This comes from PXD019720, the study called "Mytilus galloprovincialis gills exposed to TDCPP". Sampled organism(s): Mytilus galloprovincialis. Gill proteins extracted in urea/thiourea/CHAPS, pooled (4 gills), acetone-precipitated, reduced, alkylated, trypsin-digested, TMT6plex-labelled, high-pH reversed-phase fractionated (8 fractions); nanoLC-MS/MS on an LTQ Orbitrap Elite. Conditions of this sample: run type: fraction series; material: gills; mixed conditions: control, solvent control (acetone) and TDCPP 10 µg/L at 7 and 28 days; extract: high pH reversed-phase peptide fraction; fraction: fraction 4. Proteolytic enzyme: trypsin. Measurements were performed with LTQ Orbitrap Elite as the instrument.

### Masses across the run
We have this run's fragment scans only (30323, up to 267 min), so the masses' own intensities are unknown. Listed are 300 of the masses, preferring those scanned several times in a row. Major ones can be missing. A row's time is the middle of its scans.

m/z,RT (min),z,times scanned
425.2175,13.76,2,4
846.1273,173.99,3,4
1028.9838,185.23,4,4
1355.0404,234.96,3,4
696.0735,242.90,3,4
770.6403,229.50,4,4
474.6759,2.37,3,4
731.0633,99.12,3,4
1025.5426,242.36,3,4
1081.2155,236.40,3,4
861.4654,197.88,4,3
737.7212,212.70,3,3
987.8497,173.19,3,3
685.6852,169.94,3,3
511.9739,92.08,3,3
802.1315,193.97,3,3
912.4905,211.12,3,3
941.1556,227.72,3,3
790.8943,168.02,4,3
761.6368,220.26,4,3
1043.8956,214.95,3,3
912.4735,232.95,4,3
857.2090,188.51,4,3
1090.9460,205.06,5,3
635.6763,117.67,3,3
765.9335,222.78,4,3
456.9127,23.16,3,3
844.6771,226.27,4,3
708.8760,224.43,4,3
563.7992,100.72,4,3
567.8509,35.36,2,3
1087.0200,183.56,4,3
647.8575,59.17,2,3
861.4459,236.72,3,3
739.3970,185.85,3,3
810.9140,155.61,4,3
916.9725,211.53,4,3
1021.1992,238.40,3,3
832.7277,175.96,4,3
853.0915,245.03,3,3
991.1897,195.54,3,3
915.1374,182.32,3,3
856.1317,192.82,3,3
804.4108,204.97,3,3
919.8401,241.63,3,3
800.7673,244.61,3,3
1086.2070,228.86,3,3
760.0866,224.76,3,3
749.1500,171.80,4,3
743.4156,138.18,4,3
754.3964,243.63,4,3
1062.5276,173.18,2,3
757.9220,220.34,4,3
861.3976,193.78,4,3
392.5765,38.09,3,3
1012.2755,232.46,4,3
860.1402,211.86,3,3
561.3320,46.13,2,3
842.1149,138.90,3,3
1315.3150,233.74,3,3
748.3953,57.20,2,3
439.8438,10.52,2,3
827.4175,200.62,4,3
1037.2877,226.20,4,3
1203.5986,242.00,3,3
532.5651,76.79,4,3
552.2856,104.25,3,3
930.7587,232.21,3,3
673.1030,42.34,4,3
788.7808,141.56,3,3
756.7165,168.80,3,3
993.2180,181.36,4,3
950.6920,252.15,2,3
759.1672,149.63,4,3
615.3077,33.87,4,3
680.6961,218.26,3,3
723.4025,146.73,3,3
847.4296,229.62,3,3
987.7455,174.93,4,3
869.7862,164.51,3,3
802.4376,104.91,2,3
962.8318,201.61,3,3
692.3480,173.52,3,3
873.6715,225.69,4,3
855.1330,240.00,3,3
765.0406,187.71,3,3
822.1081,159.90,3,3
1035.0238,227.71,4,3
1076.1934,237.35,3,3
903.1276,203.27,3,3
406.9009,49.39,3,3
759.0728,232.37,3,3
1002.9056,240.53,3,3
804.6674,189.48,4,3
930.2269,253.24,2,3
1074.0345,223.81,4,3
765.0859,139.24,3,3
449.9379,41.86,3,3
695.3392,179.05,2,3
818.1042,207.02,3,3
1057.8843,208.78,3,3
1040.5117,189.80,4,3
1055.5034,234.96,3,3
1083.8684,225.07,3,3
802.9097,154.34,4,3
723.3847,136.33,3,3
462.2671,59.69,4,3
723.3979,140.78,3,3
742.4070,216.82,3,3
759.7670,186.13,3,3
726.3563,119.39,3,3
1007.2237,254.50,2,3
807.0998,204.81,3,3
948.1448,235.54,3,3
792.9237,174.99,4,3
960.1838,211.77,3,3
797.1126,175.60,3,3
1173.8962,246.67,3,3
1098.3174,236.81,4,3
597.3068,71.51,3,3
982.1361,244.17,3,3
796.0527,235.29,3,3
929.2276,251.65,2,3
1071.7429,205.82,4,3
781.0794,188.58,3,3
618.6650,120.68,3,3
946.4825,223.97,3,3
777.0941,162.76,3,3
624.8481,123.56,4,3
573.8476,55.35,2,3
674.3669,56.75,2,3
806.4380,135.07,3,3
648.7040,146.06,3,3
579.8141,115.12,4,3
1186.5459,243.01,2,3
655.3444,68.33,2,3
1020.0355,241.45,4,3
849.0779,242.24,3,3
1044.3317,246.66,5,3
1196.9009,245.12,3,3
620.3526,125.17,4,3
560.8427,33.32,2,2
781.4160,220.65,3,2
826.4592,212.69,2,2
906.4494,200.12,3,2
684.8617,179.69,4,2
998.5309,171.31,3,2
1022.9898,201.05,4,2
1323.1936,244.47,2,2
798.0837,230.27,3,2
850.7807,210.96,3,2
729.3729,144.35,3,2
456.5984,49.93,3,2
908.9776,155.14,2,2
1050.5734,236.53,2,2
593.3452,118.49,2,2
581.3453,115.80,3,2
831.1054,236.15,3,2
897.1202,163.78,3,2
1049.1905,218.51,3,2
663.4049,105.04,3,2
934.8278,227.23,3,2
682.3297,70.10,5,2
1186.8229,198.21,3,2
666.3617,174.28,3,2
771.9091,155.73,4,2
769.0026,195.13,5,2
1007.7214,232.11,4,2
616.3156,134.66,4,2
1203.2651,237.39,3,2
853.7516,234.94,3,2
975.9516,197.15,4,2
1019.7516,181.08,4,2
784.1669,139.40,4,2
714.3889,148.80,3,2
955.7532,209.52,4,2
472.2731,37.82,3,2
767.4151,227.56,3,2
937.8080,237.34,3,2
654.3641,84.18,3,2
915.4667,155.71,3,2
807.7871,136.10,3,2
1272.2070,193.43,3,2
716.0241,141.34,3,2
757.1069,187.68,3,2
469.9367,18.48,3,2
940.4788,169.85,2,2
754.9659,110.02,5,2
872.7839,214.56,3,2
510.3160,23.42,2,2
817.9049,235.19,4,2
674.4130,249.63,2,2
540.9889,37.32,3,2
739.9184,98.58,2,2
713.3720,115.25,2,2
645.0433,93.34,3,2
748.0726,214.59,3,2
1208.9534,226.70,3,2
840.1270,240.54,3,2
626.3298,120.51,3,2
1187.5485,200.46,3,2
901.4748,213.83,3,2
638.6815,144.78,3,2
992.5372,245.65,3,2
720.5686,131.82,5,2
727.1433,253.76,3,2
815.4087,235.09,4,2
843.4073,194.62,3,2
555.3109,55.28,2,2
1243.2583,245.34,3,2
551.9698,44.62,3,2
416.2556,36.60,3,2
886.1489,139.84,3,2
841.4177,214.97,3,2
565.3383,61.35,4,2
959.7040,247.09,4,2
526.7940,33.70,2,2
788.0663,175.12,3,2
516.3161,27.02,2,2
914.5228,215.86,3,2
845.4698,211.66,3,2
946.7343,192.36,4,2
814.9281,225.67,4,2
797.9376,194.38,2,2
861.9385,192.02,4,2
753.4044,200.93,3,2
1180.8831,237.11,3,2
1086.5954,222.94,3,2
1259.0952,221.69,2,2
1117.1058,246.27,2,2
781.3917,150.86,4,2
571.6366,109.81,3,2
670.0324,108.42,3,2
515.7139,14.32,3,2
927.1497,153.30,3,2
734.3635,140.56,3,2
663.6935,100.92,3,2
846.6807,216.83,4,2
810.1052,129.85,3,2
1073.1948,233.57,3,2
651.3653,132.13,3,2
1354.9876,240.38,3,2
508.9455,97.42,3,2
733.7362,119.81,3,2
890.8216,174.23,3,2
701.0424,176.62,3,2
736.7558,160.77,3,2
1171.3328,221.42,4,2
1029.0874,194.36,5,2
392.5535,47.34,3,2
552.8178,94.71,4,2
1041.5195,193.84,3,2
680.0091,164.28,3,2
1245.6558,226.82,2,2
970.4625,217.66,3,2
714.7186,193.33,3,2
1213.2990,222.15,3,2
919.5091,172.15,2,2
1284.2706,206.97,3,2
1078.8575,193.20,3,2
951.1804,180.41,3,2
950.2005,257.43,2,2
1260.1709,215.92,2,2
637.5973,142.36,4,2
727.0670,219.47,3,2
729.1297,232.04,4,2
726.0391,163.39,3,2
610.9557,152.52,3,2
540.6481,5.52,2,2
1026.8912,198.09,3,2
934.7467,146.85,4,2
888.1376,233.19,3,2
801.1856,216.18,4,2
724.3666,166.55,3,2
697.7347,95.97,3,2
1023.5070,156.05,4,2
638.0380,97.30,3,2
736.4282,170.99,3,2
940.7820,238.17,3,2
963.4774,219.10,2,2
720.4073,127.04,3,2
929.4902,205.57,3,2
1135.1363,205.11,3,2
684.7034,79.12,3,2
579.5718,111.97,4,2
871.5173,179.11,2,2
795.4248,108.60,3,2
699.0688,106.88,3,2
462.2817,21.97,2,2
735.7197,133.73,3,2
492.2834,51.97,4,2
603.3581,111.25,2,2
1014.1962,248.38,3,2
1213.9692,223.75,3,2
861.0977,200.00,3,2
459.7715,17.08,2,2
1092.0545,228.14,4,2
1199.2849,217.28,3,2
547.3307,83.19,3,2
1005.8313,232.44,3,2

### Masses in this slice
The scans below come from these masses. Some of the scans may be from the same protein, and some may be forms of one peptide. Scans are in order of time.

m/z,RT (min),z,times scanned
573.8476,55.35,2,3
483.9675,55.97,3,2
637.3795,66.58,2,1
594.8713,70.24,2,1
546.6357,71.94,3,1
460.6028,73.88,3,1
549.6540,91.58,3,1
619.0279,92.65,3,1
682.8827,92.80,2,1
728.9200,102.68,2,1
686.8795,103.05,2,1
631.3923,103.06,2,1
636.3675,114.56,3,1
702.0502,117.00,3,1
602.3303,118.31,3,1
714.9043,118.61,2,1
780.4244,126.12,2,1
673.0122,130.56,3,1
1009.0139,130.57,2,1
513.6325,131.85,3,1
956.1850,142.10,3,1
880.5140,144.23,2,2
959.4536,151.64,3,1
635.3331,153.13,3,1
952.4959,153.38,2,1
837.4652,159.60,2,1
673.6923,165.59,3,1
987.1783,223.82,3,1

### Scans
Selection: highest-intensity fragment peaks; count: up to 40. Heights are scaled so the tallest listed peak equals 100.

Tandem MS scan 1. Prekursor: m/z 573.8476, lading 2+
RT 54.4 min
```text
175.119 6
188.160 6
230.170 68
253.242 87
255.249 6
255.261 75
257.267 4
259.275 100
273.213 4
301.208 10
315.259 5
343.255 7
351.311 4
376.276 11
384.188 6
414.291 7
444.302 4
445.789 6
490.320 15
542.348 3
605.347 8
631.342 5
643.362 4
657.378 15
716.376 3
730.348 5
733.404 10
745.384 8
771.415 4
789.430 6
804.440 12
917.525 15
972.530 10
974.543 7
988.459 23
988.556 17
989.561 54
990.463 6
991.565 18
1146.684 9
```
Rank 1: (+229.16)-IADNAGK(+229.16)
Confidence: good, 90%
Other candidates: n/a
Fragment ions: 230.170 -> cleaved tag, 315.259 -> a1, 343.255 -> b1, 376.276 -> y1, 414.291 -> b2, 643.362 -> b4, 716.376 -> y5-NH3, 733.404 -> y5, 771.415 -> b6, 804.440 -> y6, 1146.684 -> p

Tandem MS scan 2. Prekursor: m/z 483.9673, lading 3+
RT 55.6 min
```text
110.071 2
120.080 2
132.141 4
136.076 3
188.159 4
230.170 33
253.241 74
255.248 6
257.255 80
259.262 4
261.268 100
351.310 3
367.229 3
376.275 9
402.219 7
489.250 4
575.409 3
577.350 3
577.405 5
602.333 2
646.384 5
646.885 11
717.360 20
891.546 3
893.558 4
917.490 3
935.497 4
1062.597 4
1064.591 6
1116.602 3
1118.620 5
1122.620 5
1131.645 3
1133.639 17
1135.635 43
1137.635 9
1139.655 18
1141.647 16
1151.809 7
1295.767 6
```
Rank 1: (+229.16)-GDSIDK(+229.16)K(+229.16)
Confidence: good, 90%
Other candidates: n/a
Fragment ions: 230.170 -> cleaved tag, 376.275 -> y1, 402.219 -> b2, 489.250 -> b3, 602.333 -> b4, 717.360 -> b5

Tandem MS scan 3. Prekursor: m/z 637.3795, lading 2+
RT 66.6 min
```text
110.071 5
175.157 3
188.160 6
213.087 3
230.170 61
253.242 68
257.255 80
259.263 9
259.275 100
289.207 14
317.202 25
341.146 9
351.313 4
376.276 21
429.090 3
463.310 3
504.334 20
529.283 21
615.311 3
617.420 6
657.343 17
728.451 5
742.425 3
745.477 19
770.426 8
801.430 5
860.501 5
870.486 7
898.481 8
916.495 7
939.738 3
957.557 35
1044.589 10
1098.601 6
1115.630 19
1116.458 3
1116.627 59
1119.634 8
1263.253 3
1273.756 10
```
Rank 1: (+229.16)-SPDQIQK(+229.16)
Confidence: firm, 99%
Other candidates: n/a
Fragment ions: 230.170 -> cleaved tag, 289.207 -> a1, 317.202 -> b1, 341.146 -> internal-PDQ, 376.276 -> y1, 504.334 -> y2, 529.283 -> b3, 617.420 -> y3, 657.343 -> b4, 728.451 -> y4-NH3, 745.477 -> y4, 770.426 -> b5, 860.501 -> y5, 870.486 -> a6, 898.481 -> b6, 957.557 -> y6, 1273.756 -> p

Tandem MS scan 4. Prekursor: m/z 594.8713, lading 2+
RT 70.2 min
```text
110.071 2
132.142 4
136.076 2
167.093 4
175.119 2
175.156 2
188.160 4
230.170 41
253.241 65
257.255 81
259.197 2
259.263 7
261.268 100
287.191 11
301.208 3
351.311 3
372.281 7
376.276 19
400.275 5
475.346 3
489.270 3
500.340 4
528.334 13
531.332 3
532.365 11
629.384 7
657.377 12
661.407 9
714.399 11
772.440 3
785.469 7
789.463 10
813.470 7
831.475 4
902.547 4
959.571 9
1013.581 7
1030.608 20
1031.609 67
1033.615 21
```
Rank 1: (+229.16)-GLQEGVK(+229.16)
Confidence: firm, 99%
Other candidates: n/a
Fragment ions: 230.170 -> cleaved tag, 259.197 -> a1, 287.191 -> b1, 372.281 -> a2, 376.276 -> y1, 400.275 -> b2, 475.346 -> y2, 500.340 -> a3, 528.334 -> b3, 532.365 -> y3, 629.384 -> a4, 657.377 -> b4, 661.407 -> y4, 714.399 -> b5, 772.440 -> y5-NH3, 785.469 -> a6, 789.463 -> y5, 813.470 -> b6, 902.547 -> y6

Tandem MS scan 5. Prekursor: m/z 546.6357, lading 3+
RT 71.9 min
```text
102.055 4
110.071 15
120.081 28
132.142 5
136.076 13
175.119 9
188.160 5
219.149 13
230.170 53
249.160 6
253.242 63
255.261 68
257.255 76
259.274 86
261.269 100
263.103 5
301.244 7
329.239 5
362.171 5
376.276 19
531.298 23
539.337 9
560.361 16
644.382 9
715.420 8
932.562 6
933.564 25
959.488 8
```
Rank 1: (+229.16)-VSDLAEDM(+15.99)K(+229.16)R
Confidence: good, 90%
Other candidates: n/a
Fragment ions: 102.055 -> imm E, 175.119 -> y1, 230.170 -> cleaved tag, 301.244 -> a1, 329.239 -> b1, 531.298 -> b3, 644.382 -> b4, 715.420 -> b5, 959.488 -> b7

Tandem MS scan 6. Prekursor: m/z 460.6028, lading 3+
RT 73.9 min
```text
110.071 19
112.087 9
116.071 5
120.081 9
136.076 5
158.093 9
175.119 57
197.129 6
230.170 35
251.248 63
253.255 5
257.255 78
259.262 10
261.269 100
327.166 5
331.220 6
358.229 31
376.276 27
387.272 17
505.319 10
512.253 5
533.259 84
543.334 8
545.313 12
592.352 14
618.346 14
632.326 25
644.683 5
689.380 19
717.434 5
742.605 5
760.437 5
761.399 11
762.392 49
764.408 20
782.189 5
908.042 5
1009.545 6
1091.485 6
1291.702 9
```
Rank 1: (+229.16)-QPYAVSEK(+229.16)
Confidence: good, 90%
Other candidates: n/a
Fragment ions: 136.076 -> imm Y, 230.170 -> cleaved tag, 358.229 -> b1, 376.276 -> y1, 505.319 -> y2, 592.352 -> y3, 618.346 -> b3, 689.380 -> b4

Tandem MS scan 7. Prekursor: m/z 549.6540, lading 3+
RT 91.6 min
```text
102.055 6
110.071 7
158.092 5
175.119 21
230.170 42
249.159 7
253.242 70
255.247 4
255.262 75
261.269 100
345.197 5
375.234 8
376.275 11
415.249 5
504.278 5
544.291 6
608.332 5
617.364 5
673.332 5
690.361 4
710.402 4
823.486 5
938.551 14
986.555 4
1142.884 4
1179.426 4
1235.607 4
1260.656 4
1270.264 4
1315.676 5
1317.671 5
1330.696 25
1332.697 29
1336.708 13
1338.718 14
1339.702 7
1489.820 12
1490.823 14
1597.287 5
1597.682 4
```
Rank 1: (+229.16)-GGAEEK(+229.16)IESLR
Confidence: good, 90%
Other candidates: n/a
Fragment ions: 102.055 -> imm E, 158.092 -> y1-NH3, 175.119 -> y1, 230.170 -> cleaved tag, 375.234 -> y3, 415.249 -> b3, 504.278 -> y4, 544.291 -> b4, 608.332 -> y8-NH3++, 617.364 -> y5, 673.332 -> b5

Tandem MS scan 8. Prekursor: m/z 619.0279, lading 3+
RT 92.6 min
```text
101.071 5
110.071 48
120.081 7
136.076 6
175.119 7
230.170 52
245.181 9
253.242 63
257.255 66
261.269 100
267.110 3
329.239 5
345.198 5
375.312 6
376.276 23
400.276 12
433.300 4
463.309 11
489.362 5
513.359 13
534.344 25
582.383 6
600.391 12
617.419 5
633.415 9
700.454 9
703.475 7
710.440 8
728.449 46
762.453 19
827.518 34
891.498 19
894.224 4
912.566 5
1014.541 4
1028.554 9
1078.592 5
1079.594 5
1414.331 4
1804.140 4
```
Rank 1: (+229.16)-VAISQVHEEVASK(+229.16)
Confidence: firm, 99%
Other candidates: n/a
Fragment ions: 101.071 -> imm Q, 110.071 -> imm H, 230.170 -> cleaved tag, 267.110 -> internal-HE, 329.239 -> b1, 376.276 -> y1, 400.276 -> b2, 463.309 -> y2, 513.359 -> b3, 534.344 -> y3, 582.383 -> b4-H2O, 600.391 -> b4, 633.415 -> y4, 700.454 -> a5, 710.440 -> b5-H2O, 728.449 -> b5, 762.453 -> y5, 827.518 -> b6, 891.498 -> y6, 1028.554 -> y7

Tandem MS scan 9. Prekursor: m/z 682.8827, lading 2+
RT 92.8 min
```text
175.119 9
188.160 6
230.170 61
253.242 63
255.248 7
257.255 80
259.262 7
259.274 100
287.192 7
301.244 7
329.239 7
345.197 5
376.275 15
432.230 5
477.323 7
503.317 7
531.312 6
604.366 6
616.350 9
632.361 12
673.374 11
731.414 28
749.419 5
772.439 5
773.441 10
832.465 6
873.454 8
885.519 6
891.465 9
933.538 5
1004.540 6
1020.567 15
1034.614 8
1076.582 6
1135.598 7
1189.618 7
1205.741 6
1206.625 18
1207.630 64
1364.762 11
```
Rank 1: (+229.16)-DSAITSSIVSR
Confidence: firm, 99%
Other candidates: n/a
Fragment ions: 175.119 -> y1, 230.170 -> cleaved tag, 345.197 -> b1, 432.230 -> b2, 616.350 -> b4, 731.414 -> y7-H2O, 749.419 -> y7, 873.454 -> b7-H2O, 891.465 -> b7, 933.538 -> y9, 1004.540 -> b8, 1020.567 -> y10, 1364.762 -> p

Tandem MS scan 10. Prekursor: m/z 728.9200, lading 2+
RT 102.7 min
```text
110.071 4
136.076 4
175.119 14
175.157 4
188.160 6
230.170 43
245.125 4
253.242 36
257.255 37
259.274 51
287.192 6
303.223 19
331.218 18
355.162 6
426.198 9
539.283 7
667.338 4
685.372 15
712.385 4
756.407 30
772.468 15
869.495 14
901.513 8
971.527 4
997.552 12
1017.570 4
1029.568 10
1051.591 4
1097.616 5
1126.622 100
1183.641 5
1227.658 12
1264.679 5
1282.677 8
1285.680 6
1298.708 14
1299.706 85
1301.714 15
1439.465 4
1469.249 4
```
Rank 1: (+229.16)-TPQEAIQVVSR
Confidence: firm, 99%
Other candidates: n/a
Fragment ions: 175.119 -> y1, 230.170 -> cleaved tag, 245.125 -> y2-NH3, 303.223 -> a1, 331.218 -> b1, 355.162 -> internal-PQE, 426.198 -> internal-PQEA, 539.283 -> internal-PQEAI, 667.338 -> internal-PQEAIQ, 685.372 -> b4, 756.407 -> b5, 772.468 -> y7, 869.495 -> b6, 901.513 -> y8, 997.552 -> b7, 1029.568 -> y9, 1126.622 -> y10

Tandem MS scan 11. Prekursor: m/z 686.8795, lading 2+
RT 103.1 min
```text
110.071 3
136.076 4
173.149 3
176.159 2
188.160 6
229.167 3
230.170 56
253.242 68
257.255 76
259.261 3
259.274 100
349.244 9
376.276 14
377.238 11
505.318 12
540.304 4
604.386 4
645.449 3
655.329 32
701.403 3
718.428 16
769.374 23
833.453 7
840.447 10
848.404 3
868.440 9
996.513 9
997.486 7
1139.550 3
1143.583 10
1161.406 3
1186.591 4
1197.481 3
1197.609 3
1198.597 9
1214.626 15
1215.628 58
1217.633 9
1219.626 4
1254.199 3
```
Rank 1: (+229.16)-FYDNVEK(+229.16)
Confidence: firm, 99%
Other candidates: n/a
Fragment ions: 136.076 -> imm Y, 230.170 -> cleaved tag, 349.244 -> a1, 376.276 -> y1, 377.238 -> b1, 505.318 -> y2, 540.304 -> b2, 604.386 -> y3, 655.329 -> b3, 701.403 -> y4-NH3, 718.428 -> y4, 769.374 -> b4, 833.453 -> y5, 840.447 -> a5, 868.440 -> b5, 996.513 -> y6, 997.486 -> b6

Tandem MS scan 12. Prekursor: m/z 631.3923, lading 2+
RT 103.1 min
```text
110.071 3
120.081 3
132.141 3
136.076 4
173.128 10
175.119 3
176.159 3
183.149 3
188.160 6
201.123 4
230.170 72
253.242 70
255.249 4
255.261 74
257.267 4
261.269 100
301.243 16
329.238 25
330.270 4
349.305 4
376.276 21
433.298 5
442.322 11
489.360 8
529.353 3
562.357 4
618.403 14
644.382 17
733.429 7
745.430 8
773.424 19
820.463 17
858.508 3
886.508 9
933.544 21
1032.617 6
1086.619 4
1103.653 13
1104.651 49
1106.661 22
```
Rank 1: (+229.16)-VISDEIK(+229.16)
Confidence: good, 95%
Other candidates: n/a
Fragment ions: 230.170 -> cleaved tag, 301.243 -> a1, 329.238 -> b1, 376.276 -> y1, 442.322 -> b2, 489.360 -> y2, 529.353 -> b3, 618.403 -> y3, 644.382 -> b4, 733.429 -> y4, 745.430 -> a5, 773.424 -> b5, 820.463 -> y5, 858.508 -> a6, 886.508 -> b6, 933.544 -> y6

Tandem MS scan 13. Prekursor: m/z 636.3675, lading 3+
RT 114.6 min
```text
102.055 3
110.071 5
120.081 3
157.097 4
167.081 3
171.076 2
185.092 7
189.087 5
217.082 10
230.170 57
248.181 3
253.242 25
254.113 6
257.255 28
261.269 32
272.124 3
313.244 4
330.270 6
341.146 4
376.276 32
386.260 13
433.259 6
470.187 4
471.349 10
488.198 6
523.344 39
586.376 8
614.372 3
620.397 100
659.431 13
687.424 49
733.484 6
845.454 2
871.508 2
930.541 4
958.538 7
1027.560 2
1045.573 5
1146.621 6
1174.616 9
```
Rank 1: TDLK(+229.16)PSSSELPFK(+229.16)
Confidence: firm, 99%
Other candidates: n/a
Fragment ions: 102.055 -> imm E, 120.081 -> imm F, 157.097 -> internal-PS-CO, 167.081 -> internal-PS-H2O, 185.092 -> internal-PS, 189.087 -> a2, 217.082 -> b2, 230.170 -> cleaved tag, 254.113 -> internal-PSS-H2O, 272.124 -> internal-PSS, 376.276 -> y1, 471.349 -> internal-LK(+229.16), 488.198 -> internal-PSSSE, 523.344 -> y2, 586.376 -> internal-DLK(+229.16), 620.397 -> y3, 659.431 -> a4, 687.424 -> b4, 733.484 -> y4, 871.508 -> b6, 930.541 -> a7, 958.538 -> b7, 1027.560 -> b8-H2O, 1045.573 -> b8, 1146.621 -> a9, 1174.616 -> b9

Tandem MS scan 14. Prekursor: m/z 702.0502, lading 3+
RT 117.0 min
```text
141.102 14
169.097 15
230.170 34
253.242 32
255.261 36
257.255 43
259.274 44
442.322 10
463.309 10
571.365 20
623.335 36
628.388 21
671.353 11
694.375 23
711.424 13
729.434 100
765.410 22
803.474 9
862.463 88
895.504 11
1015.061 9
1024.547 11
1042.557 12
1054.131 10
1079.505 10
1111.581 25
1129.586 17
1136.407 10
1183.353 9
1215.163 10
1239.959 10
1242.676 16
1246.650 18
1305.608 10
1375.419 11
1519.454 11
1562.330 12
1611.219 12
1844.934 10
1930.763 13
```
Rank 1: (+229.16)-VIEGTPSESLPAAC(+57.02)SK(+229.16)
Confidence: firm, 99%
Other candidates: n/a
Fragment ions: 141.102 -> internal-PA-CO, 169.097 -> internal-PA, 230.170 -> cleaved tag, 442.322 -> b2, 463.309 -> y2, 571.365 -> b3, 623.335 -> y3, 628.388 -> b4, 694.375 -> y4, 711.424 -> b5-H2O, 729.434 -> b5, 765.410 -> y5, 862.463 -> y6, 895.504 -> b7-H2O, 1024.547 -> b8-H2O, 1042.557 -> b8, 1111.581 -> b9-H2O, 1129.586 -> b9, 1242.676 -> b10

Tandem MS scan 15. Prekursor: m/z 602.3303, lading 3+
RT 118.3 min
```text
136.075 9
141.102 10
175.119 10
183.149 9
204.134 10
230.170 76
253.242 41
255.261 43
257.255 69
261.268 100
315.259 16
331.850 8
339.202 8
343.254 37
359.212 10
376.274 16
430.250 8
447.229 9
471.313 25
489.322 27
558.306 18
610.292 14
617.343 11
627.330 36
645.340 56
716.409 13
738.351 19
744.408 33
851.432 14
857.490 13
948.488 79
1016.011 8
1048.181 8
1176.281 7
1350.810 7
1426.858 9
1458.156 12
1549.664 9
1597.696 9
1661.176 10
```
Rank 1: (+229.16)-EAQSVIPLQYGTNR
Confidence: firm, 99%
Other candidates: n/a
Fragment ions: 136.075 -> imm Y, 175.119 -> y1, 230.170 -> cleaved tag, 339.202 -> internal-PLQ, 359.212 -> b1, 430.250 -> b2, 447.229 -> y4, 558.306 -> b3, 610.292 -> y5, 617.343 -> a4, 627.330 -> b4-H2O, 645.340 -> b4, 716.409 -> a5, 738.351 -> y6, 744.408 -> b5, 851.432 -> y7, 857.490 -> b6, 948.488 -> y8

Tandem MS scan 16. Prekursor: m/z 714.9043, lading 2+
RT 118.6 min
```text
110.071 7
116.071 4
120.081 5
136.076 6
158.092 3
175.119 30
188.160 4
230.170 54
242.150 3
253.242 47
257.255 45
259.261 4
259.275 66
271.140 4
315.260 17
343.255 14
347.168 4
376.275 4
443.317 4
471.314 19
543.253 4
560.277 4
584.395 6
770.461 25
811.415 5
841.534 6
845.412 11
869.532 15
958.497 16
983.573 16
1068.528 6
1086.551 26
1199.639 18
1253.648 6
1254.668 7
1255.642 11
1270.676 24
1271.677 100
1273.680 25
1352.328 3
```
Rank 1: (+229.16)-LQLEGVNVGDR
Confidence: firm, 99%
Other candidates: n/a
Fragment ions: 158.092 -> y1-NH3, 175.119 -> y1, 230.170 -> cleaved tag, 271.140 -> internal-GVN, 315.260 -> a1, 343.255 -> b1, 347.168 -> y3, 443.317 -> a2, 471.314 -> b2, 543.253 -> y5-NH3, 560.277 -> y5, 584.395 -> b3, 770.461 -> b5, 841.534 -> a6, 845.412 -> y8, 869.532 -> b6, 958.497 -> y9, 983.573 -> b7, 1086.551 -> y10

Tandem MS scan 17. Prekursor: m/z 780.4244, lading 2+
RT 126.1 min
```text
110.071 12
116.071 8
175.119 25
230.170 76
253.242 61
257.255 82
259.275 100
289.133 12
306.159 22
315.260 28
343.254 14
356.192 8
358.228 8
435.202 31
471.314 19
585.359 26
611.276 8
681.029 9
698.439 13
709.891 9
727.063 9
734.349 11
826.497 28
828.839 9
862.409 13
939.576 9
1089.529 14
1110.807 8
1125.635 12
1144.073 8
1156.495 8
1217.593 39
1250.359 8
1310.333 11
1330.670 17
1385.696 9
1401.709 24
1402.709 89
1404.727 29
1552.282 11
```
Rank 1: (+229.16)-IQNIQIADEMR
Confidence: firm, 99%
Other candidates: n/a
Fragment ions: 175.119 -> y1, 230.170 -> cleaved tag, 289.133 -> y2-NH3, 306.159 -> y2, 315.260 -> a1, 343.254 -> b1, 356.192 -> internal-QNI, 435.202 -> y3, 471.314 -> b2, 585.359 -> b3, 698.439 -> b4, 734.349 -> y6, 826.497 -> b5, 862.409 -> y7, 939.576 -> b6, 1089.529 -> y9, 1125.635 -> b8, 1217.593 -> y10

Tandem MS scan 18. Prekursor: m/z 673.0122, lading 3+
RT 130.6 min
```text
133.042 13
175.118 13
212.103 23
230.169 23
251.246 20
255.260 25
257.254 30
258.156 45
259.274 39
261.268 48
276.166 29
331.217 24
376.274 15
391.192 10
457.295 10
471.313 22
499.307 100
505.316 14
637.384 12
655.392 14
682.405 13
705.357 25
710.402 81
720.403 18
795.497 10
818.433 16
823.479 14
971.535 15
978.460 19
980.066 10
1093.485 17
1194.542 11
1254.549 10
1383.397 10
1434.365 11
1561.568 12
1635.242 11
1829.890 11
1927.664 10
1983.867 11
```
Rank 1: (+229.16)-TPAPNLTDC(+57.02)ISNIDTR
Confidence: firm, 99%
Other candidates: n/a
Fragment ions: 133.042 -> imm C(cam), 175.118 -> y1, 212.103 -> internal-PN, 230.169 -> cleaved tag, 258.156 -> y2-H2O, 276.166 -> y2, 331.217 -> b1, 391.192 -> y3, 471.313 -> a3, 499.307 -> b3, 682.405 -> a5, 705.357 -> y6, 710.402 -> b5, 818.433 -> y7, 823.479 -> b6, 978.460 -> y8, 1093.485 -> y9, 1194.542 -> y10

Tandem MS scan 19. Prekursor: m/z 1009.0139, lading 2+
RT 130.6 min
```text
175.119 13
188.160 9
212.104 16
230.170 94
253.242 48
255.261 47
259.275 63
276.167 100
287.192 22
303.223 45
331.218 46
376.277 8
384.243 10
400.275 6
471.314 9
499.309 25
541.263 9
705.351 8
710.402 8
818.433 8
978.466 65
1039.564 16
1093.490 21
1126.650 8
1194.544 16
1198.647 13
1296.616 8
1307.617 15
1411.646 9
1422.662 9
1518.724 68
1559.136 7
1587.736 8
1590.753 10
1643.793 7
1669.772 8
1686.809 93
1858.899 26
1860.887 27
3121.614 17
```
Same neutral mass as scan 18, at another charge and at about the same time. Recurring here: scan 18's b5, y1, y2, y6, y7, y8, y9 and y10.
Rank 1: (+229.16)-TPAPNLTDC(+57.02)ISNIDTR
Confidence: firm, 99%
Other candidates: n/a
Fragment ions: 175.119 -> y1, 212.104 -> internal-PN, 230.170 -> cleaved tag, 276.167 -> y2, 303.223 -> a1, 331.218 -> b1, 400.275 -> a2, 471.314 -> a3, 499.309 -> b3, 541.263 -> internal-PNLTD, 705.351 -> y6, 710.402 -> b5, 818.433 -> y7, 978.466 -> y8, 1039.564 -> b8, 1093.490 -> y9, 1194.544 -> y10, 1307.617 -> y11, 1518.724 -> y13, 1669.772 -> y15-NH3, 1686.809 -> y15

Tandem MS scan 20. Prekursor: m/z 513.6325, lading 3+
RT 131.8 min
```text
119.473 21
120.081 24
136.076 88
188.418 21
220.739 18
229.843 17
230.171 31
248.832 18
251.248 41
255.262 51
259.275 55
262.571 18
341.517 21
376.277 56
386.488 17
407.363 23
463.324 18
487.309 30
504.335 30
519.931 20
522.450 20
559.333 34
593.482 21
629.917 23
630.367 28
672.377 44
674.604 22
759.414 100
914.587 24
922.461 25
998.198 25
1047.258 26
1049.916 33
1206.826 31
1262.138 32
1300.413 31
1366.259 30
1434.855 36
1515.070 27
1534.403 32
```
Rank 1: (+229.16)-ESLAEYIQK(+229.16)
Confidence: good, 90%
Other candidates: n/a
Fragment ions: 136.076 -> imm Y, 230.171 -> cleaved tag, 376.277 -> y1, 487.309 -> y2-NH3, 504.335 -> y2, 559.333 -> b3, 630.367 -> b4, 759.414 -> b5, 922.461 -> b6

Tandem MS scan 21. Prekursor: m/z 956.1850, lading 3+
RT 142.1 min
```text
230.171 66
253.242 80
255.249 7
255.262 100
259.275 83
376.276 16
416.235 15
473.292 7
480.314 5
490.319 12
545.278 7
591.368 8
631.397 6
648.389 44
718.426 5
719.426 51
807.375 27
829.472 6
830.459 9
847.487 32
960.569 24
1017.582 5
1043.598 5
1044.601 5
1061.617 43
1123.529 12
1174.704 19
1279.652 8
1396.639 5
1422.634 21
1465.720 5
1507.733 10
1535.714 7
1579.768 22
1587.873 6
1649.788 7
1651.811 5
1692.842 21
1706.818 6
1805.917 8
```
Rank 1: (+229.16)-ADEFDK(+229.16)DGENIITLQAGTNK(+229.16)
Confidence: firm, 99%
Other candidates: n/a
Fragment ions: 230.171 -> cleaved tag, 376.276 -> y1, 416.235 -> b2, 473.292 -> y2-NH3, 490.319 -> y2, 545.278 -> b3, 591.368 -> y3, 648.389 -> y4, 719.426 -> y5, 807.375 -> b5, 829.472 -> y6-H2O, 830.459 -> y6-NH3, 847.487 -> y6, 960.569 -> y7, 1043.598 -> y8-H2O, 1044.601 -> y8-H2O M+1, 1061.617 -> y8, 1174.704 -> y9, 1279.652 -> b7, 1465.720 -> b9, 1579.768 -> b10, 1692.842 -> b11

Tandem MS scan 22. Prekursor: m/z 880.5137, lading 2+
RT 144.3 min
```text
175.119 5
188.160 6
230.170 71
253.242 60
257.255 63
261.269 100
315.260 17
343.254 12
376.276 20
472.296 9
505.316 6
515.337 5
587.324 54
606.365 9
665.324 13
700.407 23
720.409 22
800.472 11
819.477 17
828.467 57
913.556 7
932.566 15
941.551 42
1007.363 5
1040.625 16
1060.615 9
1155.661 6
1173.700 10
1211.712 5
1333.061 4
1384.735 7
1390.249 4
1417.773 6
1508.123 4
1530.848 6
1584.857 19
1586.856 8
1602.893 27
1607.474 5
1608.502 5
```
Rank 1: (+229.16)-IEDLQLVNTEK(+229.16)
Confidence: firm, 99%
Other candidates: n/a
Fragment ions: 230.170 -> cleaved tag, 315.260 -> a1, 343.254 -> b1, 376.276 -> y1, 472.296 -> b2, 505.316 -> y2, 587.324 -> b3, 606.365 -> y3, 700.407 -> b4, 720.409 -> y4, 800.472 -> a5, 819.477 -> y5, 828.467 -> b5, 913.556 -> a6, 932.566 -> y6, 941.551 -> b6, 1040.625 -> b7, 1060.615 -> y7, 1173.700 -> y8, 1417.773 -> y10

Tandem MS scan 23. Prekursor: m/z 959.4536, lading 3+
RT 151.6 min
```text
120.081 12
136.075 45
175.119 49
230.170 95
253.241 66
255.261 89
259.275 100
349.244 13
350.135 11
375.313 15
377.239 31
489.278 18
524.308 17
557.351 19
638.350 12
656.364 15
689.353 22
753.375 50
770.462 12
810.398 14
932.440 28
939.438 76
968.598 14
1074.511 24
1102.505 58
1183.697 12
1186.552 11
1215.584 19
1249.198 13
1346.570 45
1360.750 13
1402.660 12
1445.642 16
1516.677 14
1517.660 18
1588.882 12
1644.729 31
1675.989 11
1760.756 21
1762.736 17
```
Rank 1: (+229.16)-FFNN(+0.98)GEYIQAVC(+57.02)DRNEAENISR
Confidence: firm, 99%
Other candidates: n/a
Fragment ions: 120.081 -> imm F, 136.075 -> imm Y, 175.119 -> y1, 230.170 -> cleaved tag, 349.244 -> a1, 350.135 -> internal-GEY, 377.239 -> b1, 489.278 -> y4, 524.308 -> b2, 638.350 -> b3, 689.353 -> y6, 753.375 -> b4, 810.398 -> b5, 932.440 -> y8, 939.438 -> b6, 1074.511 -> a7, 1102.505 -> b7, 1186.552 -> y10-NH3, 1215.584 -> b8, 1346.570 -> y11-NH3, 1445.642 -> y12-NH3, 1516.677 -> y13-NH3, 1644.729 -> y14-NH3

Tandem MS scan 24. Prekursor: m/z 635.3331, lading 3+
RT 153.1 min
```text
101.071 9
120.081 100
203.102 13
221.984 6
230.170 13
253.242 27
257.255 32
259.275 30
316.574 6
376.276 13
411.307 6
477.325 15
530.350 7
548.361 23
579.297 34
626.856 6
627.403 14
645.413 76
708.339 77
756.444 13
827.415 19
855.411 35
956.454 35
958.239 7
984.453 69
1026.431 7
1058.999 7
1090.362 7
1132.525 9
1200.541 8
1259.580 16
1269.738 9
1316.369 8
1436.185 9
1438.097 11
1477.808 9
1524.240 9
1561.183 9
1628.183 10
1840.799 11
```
Rank 1: (+229.16)-FSDEFEFQPATK(+229.16)
Confidence: firm, 99%
Other candidates: n/a
Fragment ions: 101.071 -> imm Q, 120.081 -> imm F, 230.170 -> cleaved tag, 376.276 -> y1, 477.325 -> y2, 530.350 -> y3-H2O, 548.361 -> y3, 579.297 -> b3, 627.403 -> y4-H2O, 645.413 -> y4, 708.339 -> b4, 756.444 -> y5-NH3, 827.415 -> a5, 855.411 -> b5, 956.454 -> a6, 984.453 -> b6, 1259.580 -> b8

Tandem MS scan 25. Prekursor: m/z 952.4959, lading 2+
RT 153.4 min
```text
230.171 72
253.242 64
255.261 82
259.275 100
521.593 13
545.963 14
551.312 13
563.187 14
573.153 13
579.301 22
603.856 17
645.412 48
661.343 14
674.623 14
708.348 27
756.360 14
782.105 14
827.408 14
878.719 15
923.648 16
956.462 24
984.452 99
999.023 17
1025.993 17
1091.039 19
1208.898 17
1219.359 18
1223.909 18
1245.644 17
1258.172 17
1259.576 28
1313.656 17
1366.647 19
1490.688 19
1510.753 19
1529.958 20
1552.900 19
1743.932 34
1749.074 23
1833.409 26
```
Same neutral mass as scan 24, at another charge and at about the same time. The peaks in common include scan 24's b3, b4, b6, b8 and y4.
Rank 1: (+229.16)-FSDEFEFQPATK(+229.16)
Confidence: good, 90%
Other candidates: n/a
Fragment ions: 230.171 -> cleaved tag, 551.312 -> a3, 579.301 -> b3, 645.412 -> y4, 708.348 -> b4, 956.462 -> a6, 984.452 -> b6, 1259.576 -> b8

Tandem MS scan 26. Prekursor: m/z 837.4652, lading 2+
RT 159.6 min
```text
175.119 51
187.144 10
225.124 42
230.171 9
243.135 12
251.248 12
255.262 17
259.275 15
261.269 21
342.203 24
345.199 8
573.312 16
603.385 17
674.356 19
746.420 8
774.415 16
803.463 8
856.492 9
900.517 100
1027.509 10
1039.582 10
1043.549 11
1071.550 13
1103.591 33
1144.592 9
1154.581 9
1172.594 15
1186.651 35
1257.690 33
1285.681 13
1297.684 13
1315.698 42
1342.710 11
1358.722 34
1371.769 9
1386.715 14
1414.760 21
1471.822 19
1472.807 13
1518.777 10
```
Rank 1: (+42.01)-SIVEFRPAETLTIR
Confidence: firm, 99%
Other candidates: n/a
Fragment ions: 175.119 -> y1, 225.124 -> b2-H2O, 243.135 -> b2, 342.203 -> b3, 603.385 -> y5, 746.420 -> a6, 774.415 -> b6, 803.463 -> y7, 900.517 -> y8, 1039.582 -> y9-NH3, 1043.549 -> a9, 1071.550 -> b9, 1154.581 -> b10-H2O, 1172.594 -> b10, 1186.651 -> y10-NH3, 1257.690 -> a11, 1285.681 -> b11, 1315.698 -> y11-NH3, 1414.760 -> y12-NH3

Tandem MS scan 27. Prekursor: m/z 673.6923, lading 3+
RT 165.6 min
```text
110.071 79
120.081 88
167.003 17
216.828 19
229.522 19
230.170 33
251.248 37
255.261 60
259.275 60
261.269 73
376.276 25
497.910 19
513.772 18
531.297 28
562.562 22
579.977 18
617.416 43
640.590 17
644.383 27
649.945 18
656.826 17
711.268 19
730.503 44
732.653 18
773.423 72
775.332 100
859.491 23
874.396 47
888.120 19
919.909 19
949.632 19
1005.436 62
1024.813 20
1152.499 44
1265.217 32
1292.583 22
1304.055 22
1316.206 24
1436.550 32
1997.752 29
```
Rank 1: (+229.16)-DAEDDVMFHLLQK(+229.16)
Confidence: firm, 99%
Other candidates: n/a
Fragment ions: 110.071 -> imm H, 120.081 -> imm F, 230.170 -> cleaved tag, 376.276 -> y1, 617.416 -> y3, 730.503 -> y4, 775.332 -> b5, 874.396 -> b6, 1005.436 -> b7, 1152.499 -> b8

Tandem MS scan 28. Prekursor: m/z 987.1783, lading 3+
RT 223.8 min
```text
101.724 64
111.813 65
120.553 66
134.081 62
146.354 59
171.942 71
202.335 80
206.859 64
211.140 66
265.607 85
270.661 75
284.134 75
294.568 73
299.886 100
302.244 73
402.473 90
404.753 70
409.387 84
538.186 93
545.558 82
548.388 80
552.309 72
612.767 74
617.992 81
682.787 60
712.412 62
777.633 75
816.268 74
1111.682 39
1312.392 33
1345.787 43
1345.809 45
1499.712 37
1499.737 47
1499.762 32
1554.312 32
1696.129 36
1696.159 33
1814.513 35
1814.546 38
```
Rank 1: no peptide assigned

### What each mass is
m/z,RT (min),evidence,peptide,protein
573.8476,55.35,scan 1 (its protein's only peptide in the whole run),(+229.16)-IADNAGK(+229.16),TNFR-Cys domain-containing protein (A0A8B6F4S3) (rests on one peptide)
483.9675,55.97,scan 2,(+229.16)-GDSIDK(+229.16)K(+229.16),Charged multivesicular body protein 5 (A0A8B6D9F4)
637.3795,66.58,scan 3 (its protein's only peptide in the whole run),(+229.16)-SPDQIQK(+229.16),Exportin-2 (A0A8B6FRK3) (rests on one peptide)
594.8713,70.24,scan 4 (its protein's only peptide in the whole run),(+229.16)-GLQEGVK(+229.16),BRO1 domain-containing protein (A0A8B6FYY2) (rests on one peptide)
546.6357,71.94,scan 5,(+229.16)-VSDLAEDM(+15.99)K(+229.16)R,a variant or close relative of Transgelin (A0A8B6E9J1)
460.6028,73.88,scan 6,(+229.16)-QPYAVSEK(+229.16),Large subunit ribosomal protein L4e (A0A8B6BT14)
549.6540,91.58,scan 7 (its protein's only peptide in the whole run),(+229.16)-GGAEEK(+229.16)IESLR,"Succinate--CoA ligase [ADP/GDP-forming] subunit alpha, mitochondrial (A0A8B6FPV0) (rests on one peptide)"
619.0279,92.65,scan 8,(+229.16)-VAISQVHEEVASK(+229.16),Arsenite methyltransferase (A0A8B6F131)
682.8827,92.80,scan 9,(+229.16)-DSAITSSIVSR,Neurexin (A0A8B6DK71)
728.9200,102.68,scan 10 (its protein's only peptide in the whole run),(+229.16)-TPQEAIQVVSR,Glycogen synthase kinase 3 beta (A0A8B6CP94) (rests on one peptide)
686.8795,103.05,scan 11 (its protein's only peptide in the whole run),(+229.16)-FYDNVEK(+229.16),Melanoma-associated antigen p97 (A0A8B6ENF7) (rests on one peptide)
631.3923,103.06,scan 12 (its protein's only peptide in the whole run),(+229.16)-VISDEIK(+229.16),Tctex1 domain-containing protein 2 (A0A8B6ER90) (rests on one peptide)
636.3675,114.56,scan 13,TDLK(+229.16)PSSSELPFK(+229.16),Transgelin (A0A8B6E9J1)
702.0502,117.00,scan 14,(+229.16)-VIEGTPSESLPAAC(+57.02)SK(+229.16),Transgelin (A0A8B6E9J1)
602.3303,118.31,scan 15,(+229.16)-EAQSVIPLQYGTNR,Transgelin (A0A8B6E9J1)
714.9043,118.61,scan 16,(+229.16)-LQLEGVNVGDR,Tetratricopeptide repeat protein 38 (A0A8B6HK16)
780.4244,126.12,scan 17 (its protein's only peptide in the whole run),(+229.16)-IQNIQIADEMR,Limbic system-associated membrane protein (A0A8B6F200) (rests on one peptide)
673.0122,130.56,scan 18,(+229.16)-TPAPNLTDC(+57.02)ISNIDTR,Charged multivesicular body protein 5 (A0A8B6D9F4)
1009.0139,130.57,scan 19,(+229.16)-TPAPNLTDC(+57.02)ISNIDTR,Charged multivesicular body protein 5 (A0A8B6D9F4)
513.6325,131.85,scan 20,(+229.16)-ESLAEYIQK(+229.16),DUF4200 domain-containing protein (A0A8B6DXH9)
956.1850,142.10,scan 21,(+229.16)-ADEFDK(+229.16)DGENIITLQAGTNK(+229.16),Transgelin (A0A8B6E9J1)
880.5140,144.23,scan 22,(+229.16)-IEDLQLVNTEK(+229.16),26S proteasome regulatory subunit T6 (A0A8B6D762)
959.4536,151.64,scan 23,(+229.16)-FFNN(+0.98)GEYIQAVC(+57.02)DRNEAENISR,"Alpha-1,4 glucan phosphorylase (A0A8B6CW94)"
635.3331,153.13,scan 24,(+229.16)-FSDEFEFQPATK(+229.16),Arsenite methyltransferase (A0A8B6F131)
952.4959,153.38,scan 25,(+229.16)-FSDEFEFQPATK(+229.16),Arsenite methyltransferase (A0A8B6F131)
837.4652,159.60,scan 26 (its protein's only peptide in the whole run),(+42.01)-SIVEFRPAETLTIR,LIM domain-binding protein 3 (A0A8B6FH76) (rests on one peptide)
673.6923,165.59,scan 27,(+229.16)-DAEDDVMFHLLQK(+229.16),Calpain-5 (A0A8B6C5I5)
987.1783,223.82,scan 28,unknown,-

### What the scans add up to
- Scans 2, 18 and 19: 2 peptides of Charged multivesicular body protein 5 (MGAL_10B038051, A0A8B6D9F4). These scans cover residues 12-34 of its 220 residues.
- Scans 5, 13, 14, 15 and 21: 5 peptides of Transgelin (MGAL_10B011673, A0A8B6E9J1) or of its close relatives.
- Scans 8, 24 and 25: 2 peptides of Arsenite methyltransferase (MGAL_10B025177, A0A8B6F131). These scans cover residues 46-58 and 316-327 of its 364 residues.